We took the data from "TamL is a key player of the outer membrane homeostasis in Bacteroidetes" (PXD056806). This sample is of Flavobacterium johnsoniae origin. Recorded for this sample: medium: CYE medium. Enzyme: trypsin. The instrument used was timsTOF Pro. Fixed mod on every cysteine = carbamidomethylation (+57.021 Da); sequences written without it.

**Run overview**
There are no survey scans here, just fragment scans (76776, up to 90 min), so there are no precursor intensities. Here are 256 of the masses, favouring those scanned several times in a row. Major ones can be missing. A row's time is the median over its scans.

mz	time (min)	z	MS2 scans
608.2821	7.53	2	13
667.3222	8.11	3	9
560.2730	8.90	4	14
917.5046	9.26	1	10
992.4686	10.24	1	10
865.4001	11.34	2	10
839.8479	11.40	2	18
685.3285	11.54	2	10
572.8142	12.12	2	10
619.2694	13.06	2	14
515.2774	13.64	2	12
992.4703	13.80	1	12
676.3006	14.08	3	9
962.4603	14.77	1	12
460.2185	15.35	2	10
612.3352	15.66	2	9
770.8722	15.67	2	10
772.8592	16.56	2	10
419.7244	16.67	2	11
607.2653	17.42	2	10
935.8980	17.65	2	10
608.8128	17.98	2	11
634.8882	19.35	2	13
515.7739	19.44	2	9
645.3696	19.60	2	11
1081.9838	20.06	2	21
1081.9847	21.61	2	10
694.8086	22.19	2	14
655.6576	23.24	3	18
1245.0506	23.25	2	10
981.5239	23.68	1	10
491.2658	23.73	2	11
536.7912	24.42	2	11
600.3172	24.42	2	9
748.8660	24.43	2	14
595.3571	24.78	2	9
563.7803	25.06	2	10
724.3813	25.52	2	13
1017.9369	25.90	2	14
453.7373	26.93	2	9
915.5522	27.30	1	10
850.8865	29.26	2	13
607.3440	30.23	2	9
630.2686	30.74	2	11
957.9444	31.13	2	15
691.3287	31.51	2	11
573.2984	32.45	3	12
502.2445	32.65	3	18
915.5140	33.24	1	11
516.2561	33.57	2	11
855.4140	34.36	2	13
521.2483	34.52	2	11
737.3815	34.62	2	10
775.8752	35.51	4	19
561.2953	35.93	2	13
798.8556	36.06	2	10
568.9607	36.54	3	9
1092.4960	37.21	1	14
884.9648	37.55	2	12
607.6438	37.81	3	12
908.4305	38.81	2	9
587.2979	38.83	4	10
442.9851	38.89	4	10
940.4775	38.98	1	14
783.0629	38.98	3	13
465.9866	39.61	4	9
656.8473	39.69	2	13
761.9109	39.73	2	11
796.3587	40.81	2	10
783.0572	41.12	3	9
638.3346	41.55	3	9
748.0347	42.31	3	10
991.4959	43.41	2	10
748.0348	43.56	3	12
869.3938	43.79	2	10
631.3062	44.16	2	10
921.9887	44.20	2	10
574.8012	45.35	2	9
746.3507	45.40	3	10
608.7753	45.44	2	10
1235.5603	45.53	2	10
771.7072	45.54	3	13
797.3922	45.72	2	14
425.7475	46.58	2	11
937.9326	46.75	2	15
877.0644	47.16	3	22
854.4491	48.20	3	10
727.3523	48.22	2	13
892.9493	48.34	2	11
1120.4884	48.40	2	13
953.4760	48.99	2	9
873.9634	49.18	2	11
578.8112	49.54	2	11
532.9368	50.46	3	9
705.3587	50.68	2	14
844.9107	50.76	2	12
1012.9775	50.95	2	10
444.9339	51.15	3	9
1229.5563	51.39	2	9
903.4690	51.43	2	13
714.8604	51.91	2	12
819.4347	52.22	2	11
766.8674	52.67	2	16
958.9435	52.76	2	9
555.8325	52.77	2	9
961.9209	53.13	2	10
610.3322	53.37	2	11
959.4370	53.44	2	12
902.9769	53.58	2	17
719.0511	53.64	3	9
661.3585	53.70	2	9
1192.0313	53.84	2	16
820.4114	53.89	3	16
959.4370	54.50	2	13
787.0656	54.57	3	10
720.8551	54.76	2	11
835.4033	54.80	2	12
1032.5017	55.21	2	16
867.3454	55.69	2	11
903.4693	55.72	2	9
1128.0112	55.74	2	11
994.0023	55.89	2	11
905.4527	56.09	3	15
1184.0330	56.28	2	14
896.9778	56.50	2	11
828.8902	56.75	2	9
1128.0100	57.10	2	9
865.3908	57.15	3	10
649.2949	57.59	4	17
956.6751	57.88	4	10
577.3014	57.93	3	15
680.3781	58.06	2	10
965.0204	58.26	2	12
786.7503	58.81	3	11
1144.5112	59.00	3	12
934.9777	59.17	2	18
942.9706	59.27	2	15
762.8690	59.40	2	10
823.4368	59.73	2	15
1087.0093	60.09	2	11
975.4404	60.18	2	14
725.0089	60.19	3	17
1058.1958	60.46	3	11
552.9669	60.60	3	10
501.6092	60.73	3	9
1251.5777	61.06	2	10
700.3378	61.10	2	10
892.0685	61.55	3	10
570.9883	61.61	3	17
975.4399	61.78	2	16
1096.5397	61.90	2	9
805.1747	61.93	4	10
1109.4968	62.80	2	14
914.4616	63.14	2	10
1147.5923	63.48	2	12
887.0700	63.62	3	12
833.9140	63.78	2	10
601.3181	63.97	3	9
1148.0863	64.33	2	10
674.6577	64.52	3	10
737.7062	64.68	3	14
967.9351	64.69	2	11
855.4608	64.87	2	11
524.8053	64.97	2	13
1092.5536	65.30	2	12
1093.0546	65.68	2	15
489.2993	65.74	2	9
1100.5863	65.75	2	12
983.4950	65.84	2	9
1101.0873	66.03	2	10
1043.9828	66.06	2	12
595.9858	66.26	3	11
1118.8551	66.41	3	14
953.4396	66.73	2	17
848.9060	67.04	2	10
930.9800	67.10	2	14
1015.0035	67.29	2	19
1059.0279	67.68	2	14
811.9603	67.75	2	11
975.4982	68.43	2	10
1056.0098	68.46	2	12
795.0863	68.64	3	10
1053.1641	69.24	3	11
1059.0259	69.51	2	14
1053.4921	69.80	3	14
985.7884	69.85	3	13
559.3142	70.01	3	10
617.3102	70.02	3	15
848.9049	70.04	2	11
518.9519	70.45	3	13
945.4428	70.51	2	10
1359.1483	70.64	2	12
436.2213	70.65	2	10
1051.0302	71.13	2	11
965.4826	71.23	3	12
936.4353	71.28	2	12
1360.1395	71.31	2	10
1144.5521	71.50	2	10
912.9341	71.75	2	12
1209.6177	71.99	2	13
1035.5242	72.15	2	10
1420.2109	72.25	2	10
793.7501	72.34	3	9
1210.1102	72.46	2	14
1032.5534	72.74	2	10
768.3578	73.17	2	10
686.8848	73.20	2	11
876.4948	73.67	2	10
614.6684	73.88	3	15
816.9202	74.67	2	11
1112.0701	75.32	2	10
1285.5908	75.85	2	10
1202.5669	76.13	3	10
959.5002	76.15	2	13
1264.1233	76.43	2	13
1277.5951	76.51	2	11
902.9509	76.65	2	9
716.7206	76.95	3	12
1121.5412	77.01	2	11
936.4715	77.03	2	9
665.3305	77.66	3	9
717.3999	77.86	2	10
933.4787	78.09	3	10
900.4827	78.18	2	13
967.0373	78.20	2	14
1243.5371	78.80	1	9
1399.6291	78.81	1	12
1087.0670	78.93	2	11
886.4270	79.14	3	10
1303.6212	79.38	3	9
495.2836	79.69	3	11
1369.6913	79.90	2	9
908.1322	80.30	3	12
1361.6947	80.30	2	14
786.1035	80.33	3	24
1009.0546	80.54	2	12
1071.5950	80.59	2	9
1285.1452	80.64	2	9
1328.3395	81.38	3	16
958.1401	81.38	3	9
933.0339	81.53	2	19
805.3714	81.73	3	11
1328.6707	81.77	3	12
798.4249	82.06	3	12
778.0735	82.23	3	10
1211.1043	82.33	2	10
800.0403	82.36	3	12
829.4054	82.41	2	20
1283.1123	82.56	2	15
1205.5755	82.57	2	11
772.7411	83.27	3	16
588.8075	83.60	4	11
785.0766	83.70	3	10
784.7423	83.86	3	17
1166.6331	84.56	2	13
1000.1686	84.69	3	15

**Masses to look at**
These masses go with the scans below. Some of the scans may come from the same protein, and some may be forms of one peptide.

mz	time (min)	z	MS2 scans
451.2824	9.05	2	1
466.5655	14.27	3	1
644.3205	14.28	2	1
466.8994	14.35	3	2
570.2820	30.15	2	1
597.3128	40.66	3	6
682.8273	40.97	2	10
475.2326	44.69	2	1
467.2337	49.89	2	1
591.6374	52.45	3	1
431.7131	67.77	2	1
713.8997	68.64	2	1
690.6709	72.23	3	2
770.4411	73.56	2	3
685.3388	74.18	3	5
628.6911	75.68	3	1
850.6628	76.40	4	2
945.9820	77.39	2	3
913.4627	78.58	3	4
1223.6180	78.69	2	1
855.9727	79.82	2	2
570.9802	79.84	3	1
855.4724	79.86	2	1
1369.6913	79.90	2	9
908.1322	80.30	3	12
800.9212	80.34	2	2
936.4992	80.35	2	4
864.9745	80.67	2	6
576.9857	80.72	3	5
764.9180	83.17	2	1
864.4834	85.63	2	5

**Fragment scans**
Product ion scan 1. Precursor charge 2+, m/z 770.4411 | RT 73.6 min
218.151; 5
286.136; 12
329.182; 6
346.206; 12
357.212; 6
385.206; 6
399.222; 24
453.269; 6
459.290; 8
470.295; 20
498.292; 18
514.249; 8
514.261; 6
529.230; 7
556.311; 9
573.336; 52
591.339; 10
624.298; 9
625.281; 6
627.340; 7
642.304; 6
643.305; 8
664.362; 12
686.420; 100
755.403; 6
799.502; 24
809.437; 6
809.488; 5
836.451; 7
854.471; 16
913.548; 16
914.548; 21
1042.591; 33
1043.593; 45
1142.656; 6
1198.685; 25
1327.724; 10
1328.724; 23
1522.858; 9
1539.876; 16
Candidate: LVEGVENILNLQAK
P(correct): 99%
From: Ferritin (Fjoh_0690, A5FM49)
Peaks accounted for:
218.151,y2
329.182,y3-NH3
346.206,y3
385.206,int(VEGV)
399.222,b4
459.290,y4
470.295,a5
498.292,b5
556.311,y5-NH3
573.336,y5
591.339,y11-NH3(2+)
627.340,b6
664.362,y12(2+)
686.420,y6
799.502,y7
836.451,b8-H2O
854.471,b8
913.548,y8
1042.591,y9
1198.685,y11
1327.724,y12
1539.876,precursor

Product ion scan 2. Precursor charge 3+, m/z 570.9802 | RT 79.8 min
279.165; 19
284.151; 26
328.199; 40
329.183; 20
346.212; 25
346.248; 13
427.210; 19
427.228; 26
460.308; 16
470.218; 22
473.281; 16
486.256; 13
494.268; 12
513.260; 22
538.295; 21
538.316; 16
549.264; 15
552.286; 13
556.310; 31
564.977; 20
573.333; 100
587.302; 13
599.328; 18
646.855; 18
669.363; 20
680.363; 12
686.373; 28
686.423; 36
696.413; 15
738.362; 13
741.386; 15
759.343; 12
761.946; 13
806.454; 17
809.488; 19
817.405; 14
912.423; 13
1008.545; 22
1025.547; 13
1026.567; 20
Candidate: TSLVEGVEN(-17.03)ILNLQAK
P(correct): 40%
From: Ferritin (Fjoh_0690, A5FM49), if the peptide is right
Peaks accounted for:
328.199,y3-H2O
329.183,y3-NH3
346.212,y3
427.228,int(NLQA)
556.310,y5-NH3
564.977,precursor-H2O(3+)
573.333,y5
587.302,b6
646.855,y12-H2O(2+)
686.373,b7
686.423,y6
912.423,b9
1008.545,y9-NH3
1025.547,y9

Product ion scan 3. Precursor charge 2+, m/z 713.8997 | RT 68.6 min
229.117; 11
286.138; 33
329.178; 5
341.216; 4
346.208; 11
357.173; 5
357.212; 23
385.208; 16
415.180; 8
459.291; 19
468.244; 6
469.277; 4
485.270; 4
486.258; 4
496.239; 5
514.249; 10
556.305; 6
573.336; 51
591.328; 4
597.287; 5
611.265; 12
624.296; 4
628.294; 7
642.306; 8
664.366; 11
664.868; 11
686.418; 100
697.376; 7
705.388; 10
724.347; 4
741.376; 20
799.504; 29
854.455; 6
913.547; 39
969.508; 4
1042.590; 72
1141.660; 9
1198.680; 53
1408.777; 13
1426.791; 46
Against scan 1, this peptide measures about 113.08 Da lighter. Shared peaks include that scan's y4, y5, y6, y7, y8, y9, y11 and y12(2+). Moved by the same mass: that scan's b4 to 286.138 (b3 here), b5 to 385.208 (b4 here), b6 to 514.249 (b5 here), b8 to 741.376 (b7 here).
Candidate: VEGVENILNLQAK
P(correct): 99%
From: Ferritin (Fjoh_0690, A5FM49)
Peaks accounted for:
229.117,b2
286.138,b3
329.178,y3-NH3
341.216,int(NIL)
346.208,y3
357.212,a4
385.208,b4
415.180,int(EGVE)
459.291,y4
469.277,int(LNLQ)
486.258,a5
496.239,b5-H2O
514.249,b5
556.305,y5-NH3
573.336,y5
591.328,y11-NH3(2+)
611.265,b6-NH3
628.294,b6
664.366,y12(2+)
664.868,y12(2+) M+1
686.418,y6
705.388,precursor-NH3(2+)
724.347,b7-NH3
741.376,b7
799.504,y7
854.455,b8
913.547,y8
1042.590,y9
1141.660,y10
1198.680,y11
1426.791,precursor

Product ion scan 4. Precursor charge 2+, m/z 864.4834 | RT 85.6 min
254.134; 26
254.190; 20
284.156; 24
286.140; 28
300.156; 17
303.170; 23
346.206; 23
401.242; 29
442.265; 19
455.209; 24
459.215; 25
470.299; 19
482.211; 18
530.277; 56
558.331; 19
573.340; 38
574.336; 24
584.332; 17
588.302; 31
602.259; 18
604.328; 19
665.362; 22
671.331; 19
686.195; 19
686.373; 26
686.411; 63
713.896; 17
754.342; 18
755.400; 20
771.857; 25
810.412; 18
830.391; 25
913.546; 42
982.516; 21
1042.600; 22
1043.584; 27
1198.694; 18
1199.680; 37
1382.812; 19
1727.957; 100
Relative to scan 1, this peptide measures about 188.08 Da heavier. Shared peaks include scan 1's y3, y5, y6, y8, y9 and y11. Shifted by that mass: that scan's b5 to 686.373 (b7 here).
Candidate: TSLVEGVENILNLQAK
P(correct): 99%
From: Ferritin (Fjoh_0690, A5FM49)
Peaks accounted for:
284.156,b3-H2O
286.140,int(VEG)
346.206,y3
401.242,b4
442.265,y4-NH3
530.277,b5
573.340,y5
686.373,b7
686.411,y6
713.896,y13(2+)
913.546,y8
1042.600,y9
1198.694,y11
1727.957,precursor

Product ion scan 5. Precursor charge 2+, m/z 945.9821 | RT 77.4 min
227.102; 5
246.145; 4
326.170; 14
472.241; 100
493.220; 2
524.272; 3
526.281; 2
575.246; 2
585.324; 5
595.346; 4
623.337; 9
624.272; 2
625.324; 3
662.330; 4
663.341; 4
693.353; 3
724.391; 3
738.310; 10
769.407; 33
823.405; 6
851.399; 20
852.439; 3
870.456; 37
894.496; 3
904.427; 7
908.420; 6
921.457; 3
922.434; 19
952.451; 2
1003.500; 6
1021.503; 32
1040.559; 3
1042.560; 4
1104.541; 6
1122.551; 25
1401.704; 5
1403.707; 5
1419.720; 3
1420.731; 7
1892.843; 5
Candidate: YITDMGGIAVTPSIPEVQ
P(correct): 99%
From: Ferritin (Fjoh_0690, A5FM49)
Peaks accounted for:
227.102,int(PE)
246.145,y2
326.170,int(PEV)
472.241,y4
524.272,int(PSIPE)
585.324,y5
623.337,int(PSIPEV)
624.272,b5
738.310,b7
769.407,y7
823.405,a8
851.399,b8
852.439,y8-H2O
870.456,y8
904.427,b9-H2O
922.434,b9
1003.500,b10-H2O
1021.503,b10
1040.559,y10
1104.541,b11-H2O
1122.551,b11
1401.704,b14-H2O
1419.720,b14

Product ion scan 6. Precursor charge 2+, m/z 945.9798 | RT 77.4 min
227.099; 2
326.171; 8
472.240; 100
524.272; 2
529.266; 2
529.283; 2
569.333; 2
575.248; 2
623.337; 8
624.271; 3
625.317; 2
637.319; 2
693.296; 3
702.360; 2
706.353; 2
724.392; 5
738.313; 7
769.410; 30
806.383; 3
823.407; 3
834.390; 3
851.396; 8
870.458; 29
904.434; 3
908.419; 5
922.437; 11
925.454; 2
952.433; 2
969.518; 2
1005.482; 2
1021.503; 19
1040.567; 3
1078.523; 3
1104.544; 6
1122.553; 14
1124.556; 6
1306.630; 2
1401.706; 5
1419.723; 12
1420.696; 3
Same precursor as scan 5 and at about the same time. The peaks in common include scan 5's b9, b10, b11, b14, y4, y7, y8 and y10.
Candidate: YITDMGGIAVTPSIPEVQ
P(correct): 90%
From: Ferritin (Fjoh_0690, A5FM49)
Peaks accounted for:
326.171,int(PEV)
472.240,y4
524.272,int(PSIPE)
623.337,int(PSIPEV)
624.271,b5
738.313,b7
769.410,y7
823.407,a8
851.396,b8
870.458,y8
904.434,b9-H2O
922.437,b9
969.518,y9
1021.503,b10
1040.567,y10
1104.544,b11-H2O
1122.553,b11
1306.630,b13
1401.706,b14-H2O
1419.723,b14

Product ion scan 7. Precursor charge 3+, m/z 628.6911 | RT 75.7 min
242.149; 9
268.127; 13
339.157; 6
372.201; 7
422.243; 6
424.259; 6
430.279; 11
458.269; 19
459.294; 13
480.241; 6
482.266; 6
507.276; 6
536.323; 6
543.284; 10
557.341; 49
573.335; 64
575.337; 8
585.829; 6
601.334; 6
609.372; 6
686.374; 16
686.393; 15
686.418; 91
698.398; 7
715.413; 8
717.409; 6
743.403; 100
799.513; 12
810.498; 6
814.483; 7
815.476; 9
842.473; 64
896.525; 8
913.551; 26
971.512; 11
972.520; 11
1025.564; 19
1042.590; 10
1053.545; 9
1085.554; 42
Relative to scan 4, this peptide measures about 156.10 Da heavier. The peaks in common include that scan's y5, y6, y8 and y9. Moved by the same mass: that scan's b4 to 557.341 (b5 here), b5 to 686.374 (b6 here), b7 to 842.473 (b8 here).
Candidate: RTSLVEGVENILNLQAK
P(correct): 99%
From: Ferritin (Fjoh_0690, A5FM49)
Peaks accounted for:
242.149,int(LQ)
372.201,b7(2+)
430.279,a4
458.269,b4
459.294,y4
543.284,b10(2+)
557.341,b5
573.335,y5
686.374,b6
686.418,y6
715.413,a7
743.403,b7
799.513,y7
814.483,a8
842.473,b8
896.525,y8-NH3
913.551,y8
971.512,b9
972.520,b9 M+1
1025.564,y9-NH3
1042.590,y9
1085.554,b10

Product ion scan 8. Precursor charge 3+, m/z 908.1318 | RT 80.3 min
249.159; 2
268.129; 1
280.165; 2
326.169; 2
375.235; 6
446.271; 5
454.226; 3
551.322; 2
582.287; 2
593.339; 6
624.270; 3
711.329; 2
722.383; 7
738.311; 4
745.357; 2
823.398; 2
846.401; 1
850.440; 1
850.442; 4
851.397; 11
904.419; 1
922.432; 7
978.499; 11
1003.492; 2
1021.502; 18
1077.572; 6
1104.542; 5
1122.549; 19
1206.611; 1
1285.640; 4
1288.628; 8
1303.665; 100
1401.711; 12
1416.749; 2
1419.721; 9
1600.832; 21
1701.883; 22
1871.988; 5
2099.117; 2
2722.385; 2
Compared with scan 5, this peptide measures about 831.42 Da heavier. Shared peaks include scan 5's b5, b7, b8, b9, b10, b11 and b14. Moved by the same mass: scan 5's y2 to 1077.572 (y9 here), y4 to 1303.665 (y11 here), y5 to 1416.749 (y12 here), y7 to 1600.832 (y14 here), y8 to 1701.883 (y15 here).
Candidate: YITDMGGIAVTPSIPEVQQEFASLR
P(correct): 99%
From: Ferritin (Fjoh_0690, A5FM49)
Peaks accounted for:
249.159,a2
326.169,int(PEV)
375.235,y3
446.271,y4
454.226,int(PEVQ)
582.287,int(PEVQQ)
593.339,y5
624.270,b5
711.329,int(PEVQQE)
722.383,y6
738.311,b7
823.398,a8
850.442,y7
851.397,b8
904.419,b9-H2O
922.432,b9
978.499,y8
1003.492,b10-H2O
1021.502,b10
1077.572,y9
1104.542,b11-H2O
1122.549,b11
1206.611,y10
1288.628,b13-H2O
1303.665,y11
1401.711,b14-H2O
1416.749,y12
1419.721,b14
1600.832,y14
1701.883,y15
1871.988,y17
2099.117,y20
2722.385,precursor

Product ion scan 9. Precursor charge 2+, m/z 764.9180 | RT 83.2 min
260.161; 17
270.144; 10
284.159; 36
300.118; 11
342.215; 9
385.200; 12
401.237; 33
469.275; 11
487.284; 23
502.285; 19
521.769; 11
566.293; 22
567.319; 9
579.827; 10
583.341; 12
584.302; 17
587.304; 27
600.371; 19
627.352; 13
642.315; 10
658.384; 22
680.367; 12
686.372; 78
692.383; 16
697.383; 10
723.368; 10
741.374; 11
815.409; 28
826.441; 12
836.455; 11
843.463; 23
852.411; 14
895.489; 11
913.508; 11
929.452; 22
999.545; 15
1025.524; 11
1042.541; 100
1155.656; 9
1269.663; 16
Relative to scan 4, this peptide measures about 199.13 Da lighter. The peaks in common include scan 4's b4 and b7. Shifted by that mass: scan 4's y6 to 487.284 (y4 here), y9 to 843.463 (y7 here), y11 to 999.545 (y9 here).
Candidate: TSLVEGVENILNLQ
P(correct): 99%
From: Ferritin (Fjoh_0690, A5FM49)
Peaks accounted for:
260.161,y2
284.159,b3-H2O
401.237,b4
469.275,y4-H2O
487.284,y4
583.341,y5-NH3
587.304,b6
600.371,y5
686.372,b7
697.383,y6-NH3
815.409,b8
826.441,y7-NH3
843.463,y7
929.452,b9
999.545,y9
1025.524,b10-NH3
1042.541,b10
1269.663,b12

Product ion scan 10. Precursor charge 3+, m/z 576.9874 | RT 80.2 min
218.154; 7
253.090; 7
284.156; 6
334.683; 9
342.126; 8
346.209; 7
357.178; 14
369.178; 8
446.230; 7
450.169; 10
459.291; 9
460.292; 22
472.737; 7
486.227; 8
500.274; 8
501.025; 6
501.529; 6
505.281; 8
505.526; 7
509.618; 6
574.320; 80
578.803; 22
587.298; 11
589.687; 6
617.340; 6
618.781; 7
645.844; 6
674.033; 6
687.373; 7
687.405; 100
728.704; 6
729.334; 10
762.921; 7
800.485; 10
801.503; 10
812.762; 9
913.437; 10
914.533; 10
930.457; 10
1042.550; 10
Against scan 4, this peptide measures about 0.99 Da heavier. Shared peaks include scan 4's y3. Moved by the same mass: that scan's y5 to 574.320, y6 to 687.405, y8 to 914.533.
Candidate: TSLVEGVENILN(+0.98)LQAK
P(correct): 98%
From: Ferritin (Fjoh_0690, A5FM49)
Peaks accounted for:
218.154,y2
284.156,b3-H2O
346.209,y3
357.178,int(ENI)
459.291,y4
574.320,y5
587.298,b6
687.405,y6
800.485,y7
914.533,y8
1042.550,b10

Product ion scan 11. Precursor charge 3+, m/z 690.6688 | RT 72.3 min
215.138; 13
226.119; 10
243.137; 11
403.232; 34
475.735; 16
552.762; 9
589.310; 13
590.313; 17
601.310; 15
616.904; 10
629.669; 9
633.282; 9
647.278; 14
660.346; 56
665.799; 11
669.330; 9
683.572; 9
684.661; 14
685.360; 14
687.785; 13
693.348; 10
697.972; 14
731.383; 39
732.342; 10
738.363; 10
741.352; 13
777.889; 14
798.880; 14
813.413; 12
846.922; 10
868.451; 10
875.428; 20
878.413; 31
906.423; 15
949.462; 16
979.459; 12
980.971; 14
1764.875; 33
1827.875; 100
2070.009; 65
Candidate: LESDASNKYLAM(+15.99)AAWLDR
P(correct): 99%
From: Ferritin (Fjoh_0690, A5FM49)
Peaks accounted for:
215.138,a2
243.137,b2
403.232,y3
552.762,b10-NH3(2+)
589.310,y4
660.346,y5
684.661,precursor-H2O(3+)
731.383,y6
732.342,b14-H2O(2+)
741.352,b14(2+)
777.889,y13(2+)
813.413,y14(2+)
878.413,y7
949.462,y8
1827.875,y16
2070.009,precursor

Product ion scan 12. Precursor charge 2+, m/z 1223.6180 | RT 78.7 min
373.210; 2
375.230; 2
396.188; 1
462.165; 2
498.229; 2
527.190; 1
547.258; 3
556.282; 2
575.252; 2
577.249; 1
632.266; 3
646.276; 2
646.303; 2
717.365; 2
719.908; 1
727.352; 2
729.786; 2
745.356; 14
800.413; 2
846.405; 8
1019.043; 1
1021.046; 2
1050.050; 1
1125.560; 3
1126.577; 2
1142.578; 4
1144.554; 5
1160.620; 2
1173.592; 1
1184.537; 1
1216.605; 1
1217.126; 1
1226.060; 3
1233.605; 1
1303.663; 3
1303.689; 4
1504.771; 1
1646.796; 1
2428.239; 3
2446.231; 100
Against scan 8, this peptide measures about 276.15 Da lighter. The peaks in common include that scan's y3 and y11. Moved by the same mass: scan 8's b7 to 462.165 (b5 here), b8 to 575.252 (b6 here), b9 to 646.276 (b7 here), b10 to 745.356 (b8 here), b11 to 846.405 (b9 here).
Candidate: TDMGGIAVTPSIPEVQQEFASLR
P(correct): 90%
From: Ferritin (Fjoh_0690, A5FM49)
Peaks accounted for:
375.230,y3
462.165,b5
575.252,b6
646.276,b7
727.352,b8-H2O
745.356,b8
846.405,b9
1050.050,y20(2+)
1125.560,b12-H2O
1303.663,y11
2446.231,precursor

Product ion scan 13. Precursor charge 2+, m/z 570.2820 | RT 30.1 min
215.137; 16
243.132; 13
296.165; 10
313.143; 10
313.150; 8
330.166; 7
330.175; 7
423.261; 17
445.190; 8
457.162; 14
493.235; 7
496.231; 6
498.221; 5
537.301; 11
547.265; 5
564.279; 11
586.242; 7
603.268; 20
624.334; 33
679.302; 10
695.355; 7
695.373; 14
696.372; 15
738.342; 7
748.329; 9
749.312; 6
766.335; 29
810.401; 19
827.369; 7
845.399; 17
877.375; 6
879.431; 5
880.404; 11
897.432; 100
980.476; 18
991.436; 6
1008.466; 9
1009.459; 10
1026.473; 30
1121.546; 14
Candidate: LESDASNKYL
P(correct): 99%
From: Ferritin (Fjoh_0690, A5FM49)
Peaks accounted for:
215.137,a2
243.132,b2
330.166,b3
330.175,int(SNK)
423.261,y3
445.190,b4
498.221,b5-H2O
537.301,y4
603.268,b6
624.334,y5
695.373,y6
810.401,y7
845.399,b8
879.431,y8-H2O
880.404,y8-NH3
897.432,y8
991.436,b9-NH3
1008.466,b9
1009.459,y9-NH3
1026.473,y9

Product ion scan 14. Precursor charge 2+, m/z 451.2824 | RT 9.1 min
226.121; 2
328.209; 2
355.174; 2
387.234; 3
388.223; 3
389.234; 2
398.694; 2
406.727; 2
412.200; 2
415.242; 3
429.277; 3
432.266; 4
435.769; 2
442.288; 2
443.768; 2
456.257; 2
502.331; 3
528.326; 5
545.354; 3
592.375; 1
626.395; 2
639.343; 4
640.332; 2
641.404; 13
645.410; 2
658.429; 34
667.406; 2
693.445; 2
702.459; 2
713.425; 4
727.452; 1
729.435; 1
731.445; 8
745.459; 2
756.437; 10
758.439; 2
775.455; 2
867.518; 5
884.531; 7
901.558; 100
Candidate: KDLLRTR
P(correct): 98%
From: Ferritin (Fjoh_0690, A5FM49)
Peaks accounted for:
226.121,b2-H2O
387.234,y6(2+)
415.242,y3-NH3
432.266,y3
528.326,y4-NH3
545.354,y4
626.395,b5
641.404,y5-NH3
658.429,y5
727.452,b6
756.437,y6-NH3
901.558,precursor

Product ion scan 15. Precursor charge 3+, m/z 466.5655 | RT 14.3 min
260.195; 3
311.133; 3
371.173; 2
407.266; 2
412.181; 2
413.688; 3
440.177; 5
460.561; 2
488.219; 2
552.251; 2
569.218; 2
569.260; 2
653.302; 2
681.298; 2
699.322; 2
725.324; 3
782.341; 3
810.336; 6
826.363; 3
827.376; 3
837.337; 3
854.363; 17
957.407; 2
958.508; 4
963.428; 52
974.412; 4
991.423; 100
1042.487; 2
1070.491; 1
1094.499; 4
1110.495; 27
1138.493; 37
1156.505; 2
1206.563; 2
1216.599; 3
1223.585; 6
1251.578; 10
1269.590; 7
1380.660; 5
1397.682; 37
Candidate: QAE(-18.01)EEREHFLK
P(correct): 45%
Next best: QAEE(-18.01)EREHFLK (confidence 30%)
The fragments leave the site open.
From: Ferritin (Fjoh_0690, A5FM49), if the peptide is right
Peaks accounted for, taking the likeliest candidate:
260.195,y2
311.133,b3
407.266,y3
412.181,a4
440.177,b4
460.561,precursor-H2O(3+)
552.251,int(EREH)
569.218,b5
725.324,b6
826.363,a7
837.337,b7-NH3
854.363,b7
958.508,y7
963.428,a8
974.412,b8-NH3
991.423,b8
1110.495,a9
1138.493,b9
1223.585,a10
1251.578,b10
1397.682,precursor

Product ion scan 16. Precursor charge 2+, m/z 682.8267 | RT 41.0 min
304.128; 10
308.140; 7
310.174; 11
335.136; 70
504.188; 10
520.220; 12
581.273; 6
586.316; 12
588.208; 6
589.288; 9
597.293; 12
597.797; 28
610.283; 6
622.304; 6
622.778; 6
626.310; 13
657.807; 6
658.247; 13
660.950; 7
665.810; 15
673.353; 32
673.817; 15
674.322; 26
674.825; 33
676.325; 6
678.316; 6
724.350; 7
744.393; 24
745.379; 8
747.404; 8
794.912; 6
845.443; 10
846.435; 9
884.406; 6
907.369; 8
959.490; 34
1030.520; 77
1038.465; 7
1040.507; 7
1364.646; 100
Candidate: NGYANTASYLYK
P(correct): 99%
From: Ferritin (Fjoh_0690, A5FM49)
Peaks accounted for:
310.174,y2
335.136,b3
520.220,b5
586.316,y4
597.293,y10(2+)
673.353,y5
673.817,precursor-H2O(2+)
674.322,precursor-NH3(2+)
674.825,precursor-NH3(2+) M+1
744.393,y6
845.443,y7
959.490,y8
1030.520,y9
1038.465,b10-NH3
1364.646,precursor

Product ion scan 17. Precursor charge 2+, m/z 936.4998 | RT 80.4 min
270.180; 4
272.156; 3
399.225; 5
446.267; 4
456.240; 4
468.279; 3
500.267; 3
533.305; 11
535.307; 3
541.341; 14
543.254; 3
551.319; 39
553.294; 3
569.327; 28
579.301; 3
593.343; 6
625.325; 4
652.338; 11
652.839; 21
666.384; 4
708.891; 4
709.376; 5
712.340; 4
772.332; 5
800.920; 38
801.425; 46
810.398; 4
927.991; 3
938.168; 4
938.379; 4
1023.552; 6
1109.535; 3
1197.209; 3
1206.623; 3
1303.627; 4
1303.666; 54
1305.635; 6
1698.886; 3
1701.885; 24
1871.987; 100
Relative to scan 8, the neutral mass is about 850.39 Da lighter. The peaks in common include scan 8's y4, y5, y10, y11 and y15. Shifted by that mass: scan 8's b11 to 272.156 (b3 here), b14 to 569.327 (b6 here).
Candidate: AVTPSIPEVQQEFASLR
P(correct): 90%
From: Ferritin (Fjoh_0690, A5FM49)
Peaks accounted for:
272.156,b3
399.225,int(TPSI)
446.267,y4
456.240,b5
551.319,b6-H2O
569.327,b6
593.343,y5
652.338,y11(2+)
666.384,b7
708.891,y12(2+)
800.920,y14(2+)
801.425,y14(2+) M+1
927.991,precursor-NH3(2+)
1206.623,y10
1303.666,y11
1701.885,y15
1871.987,precursor

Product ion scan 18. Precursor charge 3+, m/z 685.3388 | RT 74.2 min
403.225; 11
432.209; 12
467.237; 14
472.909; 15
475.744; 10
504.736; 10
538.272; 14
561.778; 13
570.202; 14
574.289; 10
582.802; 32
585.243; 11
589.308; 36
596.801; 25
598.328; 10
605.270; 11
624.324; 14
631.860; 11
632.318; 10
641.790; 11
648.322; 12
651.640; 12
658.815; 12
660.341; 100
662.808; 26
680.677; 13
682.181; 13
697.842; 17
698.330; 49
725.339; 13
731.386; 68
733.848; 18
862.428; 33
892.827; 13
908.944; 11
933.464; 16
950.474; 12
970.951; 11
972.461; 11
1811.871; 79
Against scan 11, the neutral mass is about 15.99 Da lighter. The peaks in common include that scan's y3, y4, y5 and y6. Shifted by that mass: that scan's y7 to 862.428, y8 to 933.464, y16 to 1811.871.
Candidate: LESDASNKYLAMAAWLDR
P(correct): 99%
From: Ferritin (Fjoh_0690, A5FM49)
Peaks accounted for:
403.225,y3
467.237,y8(2+)
504.736,b9(2+)
585.243,b6-H2O
589.308,y4
596.801,b11(2+)
660.341,y5
697.842,b13(2+)
731.386,y6
862.428,y7
933.464,y8
970.951,y17(2+)
1811.871,y16

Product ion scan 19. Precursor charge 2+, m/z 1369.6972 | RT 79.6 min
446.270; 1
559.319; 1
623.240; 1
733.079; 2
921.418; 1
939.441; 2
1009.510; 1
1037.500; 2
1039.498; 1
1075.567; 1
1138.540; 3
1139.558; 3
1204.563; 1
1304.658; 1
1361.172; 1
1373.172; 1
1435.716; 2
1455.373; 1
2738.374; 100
Against scan 8, this peptide measures about 16.01 Da heavier. Shared peaks include that scan's y4. Moved by the same mass: scan 8's b10 to 1037.500, b11 to 1138.540, b14 to 1435.716.
Candidate: YITDM(+15.99)GGIAVTPSIPEVQQEFASLR
P(correct): 60%
From: Ferritin (Fjoh_0690, A5FM49), if the peptide is right
Peaks accounted for:
446.270,y4
1037.500,b10
1138.540,b11
1361.172,precursor-NH3(2+)
1435.716,b14
2738.374,precursor

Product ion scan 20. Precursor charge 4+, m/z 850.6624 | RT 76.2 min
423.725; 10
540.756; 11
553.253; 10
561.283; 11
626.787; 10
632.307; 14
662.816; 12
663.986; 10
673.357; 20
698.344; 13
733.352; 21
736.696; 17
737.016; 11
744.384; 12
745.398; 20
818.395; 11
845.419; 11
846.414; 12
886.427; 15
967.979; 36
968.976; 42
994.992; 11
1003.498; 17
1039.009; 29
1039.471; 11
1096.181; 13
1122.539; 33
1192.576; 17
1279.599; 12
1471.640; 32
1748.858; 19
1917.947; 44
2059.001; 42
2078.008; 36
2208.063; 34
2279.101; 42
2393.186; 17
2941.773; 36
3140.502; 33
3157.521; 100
Relative to scan 18, this peptide measures about 1345.63 Da heavier. Moved by the same mass: scan 18's y3 to 1748.858 (y15 here), y7 to 2208.063 (y19 here), y8 to 2279.101 (y20 here), y16 to 3157.521 (y28 here).
Candidate: LESDASNKYLAMAAWLDRNGYANTASYLYK
P(correct): 90%
From: Ferritin (Fjoh_0690, A5FM49)
Peaks accounted for:
561.283,b10(2+)
673.357,y5
733.352,b14(2+)
736.696,y19(3+)
744.384,y6
818.395,y14(2+)
846.414,precursor-NH3(4+)
967.979,y16(2+)
994.992,y17-NH3(2+)
1003.498,y17(2+)
1039.009,y18(2+)
1096.181,y29(3+)
1192.576,b11
1748.858,y15
1917.947,y16-NH3
2059.001,y18-H2O
2208.063,y19
2279.101,y20
3140.502,y28-NH3
3157.521,y28

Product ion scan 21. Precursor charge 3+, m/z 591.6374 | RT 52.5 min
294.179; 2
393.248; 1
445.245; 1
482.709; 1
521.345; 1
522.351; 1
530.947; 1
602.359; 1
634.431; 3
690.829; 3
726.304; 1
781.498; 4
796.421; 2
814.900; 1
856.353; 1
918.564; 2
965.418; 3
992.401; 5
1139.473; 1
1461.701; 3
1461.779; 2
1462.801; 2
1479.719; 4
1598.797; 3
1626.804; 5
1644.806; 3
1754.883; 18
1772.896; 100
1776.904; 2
Candidate: (-17.03)-QAEEEREHFLKVFK
P(correct): 99%
From: Ferritin (Fjoh_0690, A5FM49)
Peaks accounted for:
294.179,y2
393.248,y3
521.345,y4
530.947,y12(3+)
602.359,y9(2+)
634.431,y5
690.829,b11(2+)
726.304,b6
781.498,y6
918.564,y7
992.401,b8
1139.473,b9
1461.701,b12-H2O
1461.779,y11
1479.719,b12
1598.797,a13
1626.804,b13
1772.896,precursor

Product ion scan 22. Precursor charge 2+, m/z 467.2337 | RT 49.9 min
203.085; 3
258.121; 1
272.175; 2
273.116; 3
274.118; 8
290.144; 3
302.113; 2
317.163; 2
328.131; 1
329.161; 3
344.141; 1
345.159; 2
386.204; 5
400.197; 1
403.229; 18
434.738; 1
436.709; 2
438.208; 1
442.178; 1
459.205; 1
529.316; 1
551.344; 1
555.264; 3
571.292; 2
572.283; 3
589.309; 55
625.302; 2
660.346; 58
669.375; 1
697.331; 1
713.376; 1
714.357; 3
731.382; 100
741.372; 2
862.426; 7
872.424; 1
Against scan 18, the neutral mass is about 1120.54 Da lighter. Recurring here: scan 18's y3, y4, y5, y6 and y7.
Candidate: AMAAWLDR
P(correct): 99%
From: Ferritin (Fjoh_0690, A5FM49)
Peaks accounted for:
203.085,b2
273.116,y2-NH3
274.118,b3
290.144,y2
317.163,a4
329.161,int(AAW)
345.159,b4
386.204,y3-NH3
403.229,y3
571.292,y4-H2O
572.283,y4-NH3
589.309,y4
660.346,y5
713.376,y6-H2O
714.357,y6-NH3
731.382,y6
862.426,y7

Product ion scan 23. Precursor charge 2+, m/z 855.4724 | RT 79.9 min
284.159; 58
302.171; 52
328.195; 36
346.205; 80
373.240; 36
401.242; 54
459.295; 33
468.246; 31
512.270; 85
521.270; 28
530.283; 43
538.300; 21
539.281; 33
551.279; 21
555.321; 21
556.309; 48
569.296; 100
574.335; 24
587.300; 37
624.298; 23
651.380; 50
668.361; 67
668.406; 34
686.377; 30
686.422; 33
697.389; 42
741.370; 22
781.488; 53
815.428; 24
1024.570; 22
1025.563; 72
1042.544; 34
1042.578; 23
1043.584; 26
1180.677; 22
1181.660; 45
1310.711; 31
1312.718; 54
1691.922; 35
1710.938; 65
Candidate: no reliable match

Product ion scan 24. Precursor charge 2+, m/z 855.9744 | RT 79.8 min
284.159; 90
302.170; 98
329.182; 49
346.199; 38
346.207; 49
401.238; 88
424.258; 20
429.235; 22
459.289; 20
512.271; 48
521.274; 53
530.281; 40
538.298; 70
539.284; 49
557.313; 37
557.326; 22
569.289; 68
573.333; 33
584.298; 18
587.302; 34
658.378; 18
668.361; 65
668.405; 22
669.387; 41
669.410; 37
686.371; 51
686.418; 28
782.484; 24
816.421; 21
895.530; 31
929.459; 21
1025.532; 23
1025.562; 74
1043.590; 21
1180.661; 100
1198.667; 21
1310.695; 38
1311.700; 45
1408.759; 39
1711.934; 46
Candidate: none found

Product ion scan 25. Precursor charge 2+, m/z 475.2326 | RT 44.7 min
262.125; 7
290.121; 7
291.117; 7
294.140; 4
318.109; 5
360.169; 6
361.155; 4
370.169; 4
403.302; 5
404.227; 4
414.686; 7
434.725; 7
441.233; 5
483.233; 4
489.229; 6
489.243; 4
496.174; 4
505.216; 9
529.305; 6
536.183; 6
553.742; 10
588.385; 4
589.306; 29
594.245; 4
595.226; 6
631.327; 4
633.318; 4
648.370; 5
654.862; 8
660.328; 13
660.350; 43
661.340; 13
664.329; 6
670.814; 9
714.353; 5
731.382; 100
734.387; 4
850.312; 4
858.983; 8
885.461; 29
Relative to scan 22, this peptide measures about 16.00 Da heavier. Shared peaks include that scan's y4, y5 and y6. Shifted by that mass: that scan's b3 to 290.121, b4 to 361.155.
Candidate: AM(+15.99)AAWLDR
P(correct): 95%
From: Ferritin (Fjoh_0690, A5FM49)
Peaks accounted for:
262.125,a3
290.121,b3
361.155,b4
483.233,b5-CH4SO
589.306,y4
660.328,b6
660.350,y5
714.353,y6-NH3
731.382,y6

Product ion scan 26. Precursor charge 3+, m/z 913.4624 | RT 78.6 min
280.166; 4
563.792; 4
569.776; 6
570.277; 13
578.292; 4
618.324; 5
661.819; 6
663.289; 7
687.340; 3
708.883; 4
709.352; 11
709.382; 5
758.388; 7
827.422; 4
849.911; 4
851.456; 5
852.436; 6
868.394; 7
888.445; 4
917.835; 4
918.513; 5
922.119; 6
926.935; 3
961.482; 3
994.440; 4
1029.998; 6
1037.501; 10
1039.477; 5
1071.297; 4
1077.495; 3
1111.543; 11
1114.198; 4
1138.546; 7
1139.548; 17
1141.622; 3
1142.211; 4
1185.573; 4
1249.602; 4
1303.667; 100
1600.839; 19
Relative to scan 8, this peptide measures about 15.99 Da heavier. Recurring here: that scan's y11 and y14. Moved by the same mass: scan 8's b10 to 1037.501, b11 to 1138.546.
Candidate: YITDM(+15.99)GGIAVTPSIPEVQQEFASLR
P(correct): 60%
From: Ferritin (Fjoh_0690, A5FM49), if the peptide is right
Peaks accounted for:
708.883,y12(2+)
709.382,y12(2+) M+1
851.456,y15(2+)
961.482,y8-NH3
1037.501,b10
1138.546,b11
1303.667,y11
1600.839,y14

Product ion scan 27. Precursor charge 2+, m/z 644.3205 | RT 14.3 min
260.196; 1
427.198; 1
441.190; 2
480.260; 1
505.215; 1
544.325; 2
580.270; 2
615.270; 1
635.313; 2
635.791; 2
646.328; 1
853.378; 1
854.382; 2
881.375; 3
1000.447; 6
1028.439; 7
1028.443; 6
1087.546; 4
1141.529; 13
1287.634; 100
Candidate: AEEEREHFLK
P(correct): 99%
From: Ferritin (Fjoh_0690, A5FM49)
Peaks accounted for:
260.196,y2
441.190,b7(2+)
544.325,y4
615.270,b5
635.313,precursor-H2O(2+)
853.378,a7
881.375,b7
1000.447,a8
1028.443,b8
1087.546,y8
1141.529,b9
1287.634,precursor

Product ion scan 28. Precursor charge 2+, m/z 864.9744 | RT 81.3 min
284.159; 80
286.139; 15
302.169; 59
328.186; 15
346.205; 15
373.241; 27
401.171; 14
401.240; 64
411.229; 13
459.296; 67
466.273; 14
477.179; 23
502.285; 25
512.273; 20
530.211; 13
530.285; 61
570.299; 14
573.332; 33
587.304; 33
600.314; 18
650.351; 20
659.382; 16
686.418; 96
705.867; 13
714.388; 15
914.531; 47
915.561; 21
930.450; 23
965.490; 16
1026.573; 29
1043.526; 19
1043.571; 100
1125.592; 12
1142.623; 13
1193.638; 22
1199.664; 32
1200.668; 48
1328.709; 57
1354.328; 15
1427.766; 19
The same neutral mass as scan 10, in a different charge state. A modification may sit on another residue here, which would move the fragments between the two sites. The peaks in common include that scan's b6, y3, y4 and y8.
Candidate: TSLVEGVEN(+0.98)ILNLQAK
P(correct): 98%
From: Ferritin (Fjoh_0690, A5FM49)
Peaks accounted for:
284.159,b3-H2O
286.139,int(VEG)
302.169,b3
346.205,y3
401.240,b4
459.296,y4
502.285,a5
512.273,b5-H2O
530.285,b5
573.332,y5
587.304,b6
686.418,y6
705.867,y13-NH3(2+)
714.388,y13(2+)
914.531,y8
930.450,b9
1043.526,b10
1043.571,y9
1142.623,y10
1199.664,y11
1328.709,y12
1427.766,y13

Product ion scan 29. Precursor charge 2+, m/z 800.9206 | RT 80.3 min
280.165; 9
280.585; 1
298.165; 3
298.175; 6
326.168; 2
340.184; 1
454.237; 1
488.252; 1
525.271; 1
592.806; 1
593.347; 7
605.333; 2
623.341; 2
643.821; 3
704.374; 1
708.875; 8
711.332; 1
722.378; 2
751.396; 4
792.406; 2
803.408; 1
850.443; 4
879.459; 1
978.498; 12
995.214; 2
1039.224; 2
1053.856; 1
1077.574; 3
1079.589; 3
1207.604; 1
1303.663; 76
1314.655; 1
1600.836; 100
Compared with scan 17, this peptide measures about 271.16 Da lighter. Shared peaks include that scan's y5, y11 and y12(2+). Shifted by that mass: scan 17's b6 to 298.175 (b3 here).
Candidate: PSIPEVQQEFASLR
P(correct): 99%
From: Ferritin (Fjoh_0690, A5FM49)
Peaks accounted for:
280.165,b3-H2O
298.175,b3
326.168,int(PEV)
340.184,int(IPE)
593.347,y5
605.333,b6-H2O
623.341,b6
643.821,y11-NH3(2+)
704.374,y6-H2O
708.875,y12(2+)
711.332,int(PEVQQE)
722.378,y6
751.396,b7
792.406,precursor-NH3(2+)
850.443,y7
879.459,b8
978.498,y8
1077.574,y9
1303.663,y11
1600.836,precursor

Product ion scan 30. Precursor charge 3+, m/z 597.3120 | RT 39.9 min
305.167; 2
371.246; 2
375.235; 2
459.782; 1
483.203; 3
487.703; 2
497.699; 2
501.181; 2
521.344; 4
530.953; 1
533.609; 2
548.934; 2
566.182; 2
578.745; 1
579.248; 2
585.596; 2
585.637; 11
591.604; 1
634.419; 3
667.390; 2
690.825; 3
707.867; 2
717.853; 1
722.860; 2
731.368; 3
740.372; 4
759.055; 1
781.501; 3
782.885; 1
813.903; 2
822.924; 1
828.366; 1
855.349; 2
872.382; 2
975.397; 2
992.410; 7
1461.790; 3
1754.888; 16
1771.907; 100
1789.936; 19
Relative to scan 21, the neutral mass is about 17.02 Da heavier. Shared peaks include that scan's y4, y5, y6 and y11.
Candidate: QAEEEREHFLKVFK
P(correct): 90%
From: Ferritin (Fjoh_0690, A5FM49)
Peaks accounted for:
459.782,y7(2+)
521.344,y4
578.745,b9(2+)
579.248,b9(2+) M+1
634.419,y5
690.825,b11-NH3(2+)
740.372,b12-NH3(2+)
781.501,y6
813.903,b13-NH3(2+)
822.924,y13-NH3(2+)
855.349,b7-NH3
872.382,b7
992.410,b8-NH3
1461.790,y11

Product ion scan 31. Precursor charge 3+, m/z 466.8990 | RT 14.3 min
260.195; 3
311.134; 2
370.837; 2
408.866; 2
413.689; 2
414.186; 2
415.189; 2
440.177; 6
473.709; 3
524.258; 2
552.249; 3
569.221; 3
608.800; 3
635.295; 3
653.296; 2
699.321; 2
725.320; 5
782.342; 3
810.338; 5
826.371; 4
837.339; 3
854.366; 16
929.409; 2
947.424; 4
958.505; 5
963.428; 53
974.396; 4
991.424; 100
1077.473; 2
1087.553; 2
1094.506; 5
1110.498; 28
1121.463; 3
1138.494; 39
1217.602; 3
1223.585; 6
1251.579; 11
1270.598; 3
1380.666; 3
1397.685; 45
Candidate: (-17.03)-QAEEEREHFLK
P(correct): 90%
From: Ferritin (Fjoh_0690, A5FM49)
Peaks accounted for:
260.195,y2
608.800,y9(2+)
837.339,b7-H2O
958.505,y7
974.396,b8-H2O
1087.553,y8
1121.463,b9-H2O
1270.598,y10-NH3

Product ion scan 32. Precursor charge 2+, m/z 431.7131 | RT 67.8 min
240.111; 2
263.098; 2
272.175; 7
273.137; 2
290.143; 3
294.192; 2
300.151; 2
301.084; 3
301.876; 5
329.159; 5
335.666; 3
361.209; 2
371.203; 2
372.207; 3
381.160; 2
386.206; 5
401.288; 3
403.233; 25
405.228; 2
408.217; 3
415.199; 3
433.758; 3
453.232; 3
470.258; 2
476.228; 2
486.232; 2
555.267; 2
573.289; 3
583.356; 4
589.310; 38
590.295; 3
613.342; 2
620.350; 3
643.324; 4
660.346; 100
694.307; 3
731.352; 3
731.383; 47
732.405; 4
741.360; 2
Compared with scan 22, this peptide measures about 71.04 Da lighter. Shared peaks include that scan's y2, y3, y4, y5 and y6.
Candidate: MAAWLDR
P(correct): 99%
From: Ferritin (Fjoh_0690, A5FM49)
Peaks accounted for:
290.143,y2
329.159,int(AAW)
386.206,y3-NH3
403.233,y3
415.199,int(WLD)
486.232,int(AWLD)
555.267,b5-H2O
573.289,b5
589.310,y4
643.324,y5-NH3
660.346,y5
731.383,y6

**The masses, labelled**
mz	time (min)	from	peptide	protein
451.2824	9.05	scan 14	KDLLRTR	Ferritin (A5FM49)
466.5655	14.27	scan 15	QAE(-18.01)EEREHFLK (only a guess)	Ferritin (A5FM49), if the peptide is right
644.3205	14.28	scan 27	AEEEREHFLK	Ferritin (A5FM49)
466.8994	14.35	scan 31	(-17.03)-QAEEEREHFLK	Ferritin (A5FM49)
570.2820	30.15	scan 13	LESDASNKYL	Ferritin (A5FM49)
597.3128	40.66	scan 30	QAEEEREHFLKVFK	Ferritin (A5FM49)
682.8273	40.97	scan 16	NGYANTASYLYK	Ferritin (A5FM49)
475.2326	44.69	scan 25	AM(+15.99)AAWLDR	Ferritin (A5FM49)
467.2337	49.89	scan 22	AMAAWLDR	Ferritin (A5FM49)
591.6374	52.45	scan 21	(-17.03)-QAEEEREHFLKVFK	Ferritin (A5FM49)
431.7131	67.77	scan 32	MAAWLDR	Ferritin (A5FM49)
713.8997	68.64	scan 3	VEGVENILNLQAK	Ferritin (A5FM49)
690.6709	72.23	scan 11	LESDASNKYLAM(+15.99)AAWLDR	Ferritin (A5FM49)
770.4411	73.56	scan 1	LVEGVENILNLQAK	Ferritin (A5FM49)
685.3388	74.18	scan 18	LESDASNKYLAMAAWLDR	Ferritin (A5FM49)
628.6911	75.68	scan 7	RTSLVEGVENILNLQAK	Ferritin (A5FM49)
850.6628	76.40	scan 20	LESDASNKYLAMAAWLDRNGYANTASYLYK	Ferritin (A5FM49)
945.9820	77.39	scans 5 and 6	YITDMGGIAVTPSIPEVQ	Ferritin (A5FM49)
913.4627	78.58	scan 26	YITDM(+15.99)GGIAVTPSIPEVQQEFASLR (uncertain)	Ferritin (A5FM49), if the peptide is right
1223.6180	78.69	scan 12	TDMGGIAVTPSIPEVQQEFASLR	Ferritin (A5FM49)
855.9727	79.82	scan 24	not assigned	-
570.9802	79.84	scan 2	TSLVEGVEN(-17.03)ILNLQAK (only a guess)	Ferritin (A5FM49), if the peptide is right
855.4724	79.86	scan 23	not assigned	-
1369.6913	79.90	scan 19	YITDM(+15.99)GGIAVTPSIPEVQQEFASLR (uncertain)	Ferritin (A5FM49), if the peptide is right
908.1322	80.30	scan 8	YITDMGGIAVTPSIPEVQQEFASLR	Ferritin (A5FM49)
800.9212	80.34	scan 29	PSIPEVQQEFASLR	Ferritin (A5FM49)
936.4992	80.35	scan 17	AVTPSIPEVQQEFASLR	Ferritin (A5FM49)
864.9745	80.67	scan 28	TSLVEGVEN(+0.98)ILNLQAK	Ferritin (A5FM49)
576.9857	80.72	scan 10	TSLVEGVENILN(+0.98)LQAK	Ferritin (A5FM49)
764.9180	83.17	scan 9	TSLVEGVENILNLQ	Ferritin (A5FM49)
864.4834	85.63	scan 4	TSLVEGVENILNLQAK	Ferritin (A5FM49)

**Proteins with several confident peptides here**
- Scans 1, 3, 4, 5, 6, 7, 8, 9, 10, 11, 12, 13, 14, 16, 17, 18, 20, 21, 22, 25, 27, 28, 29, 30, 31 and 32: 20 peptides of Ferritin (Fjoh_0690, A5FM49). These scans cover residues 2-93 of its 172 residues. Scans 2, 15, 19 and 26 may belong here too.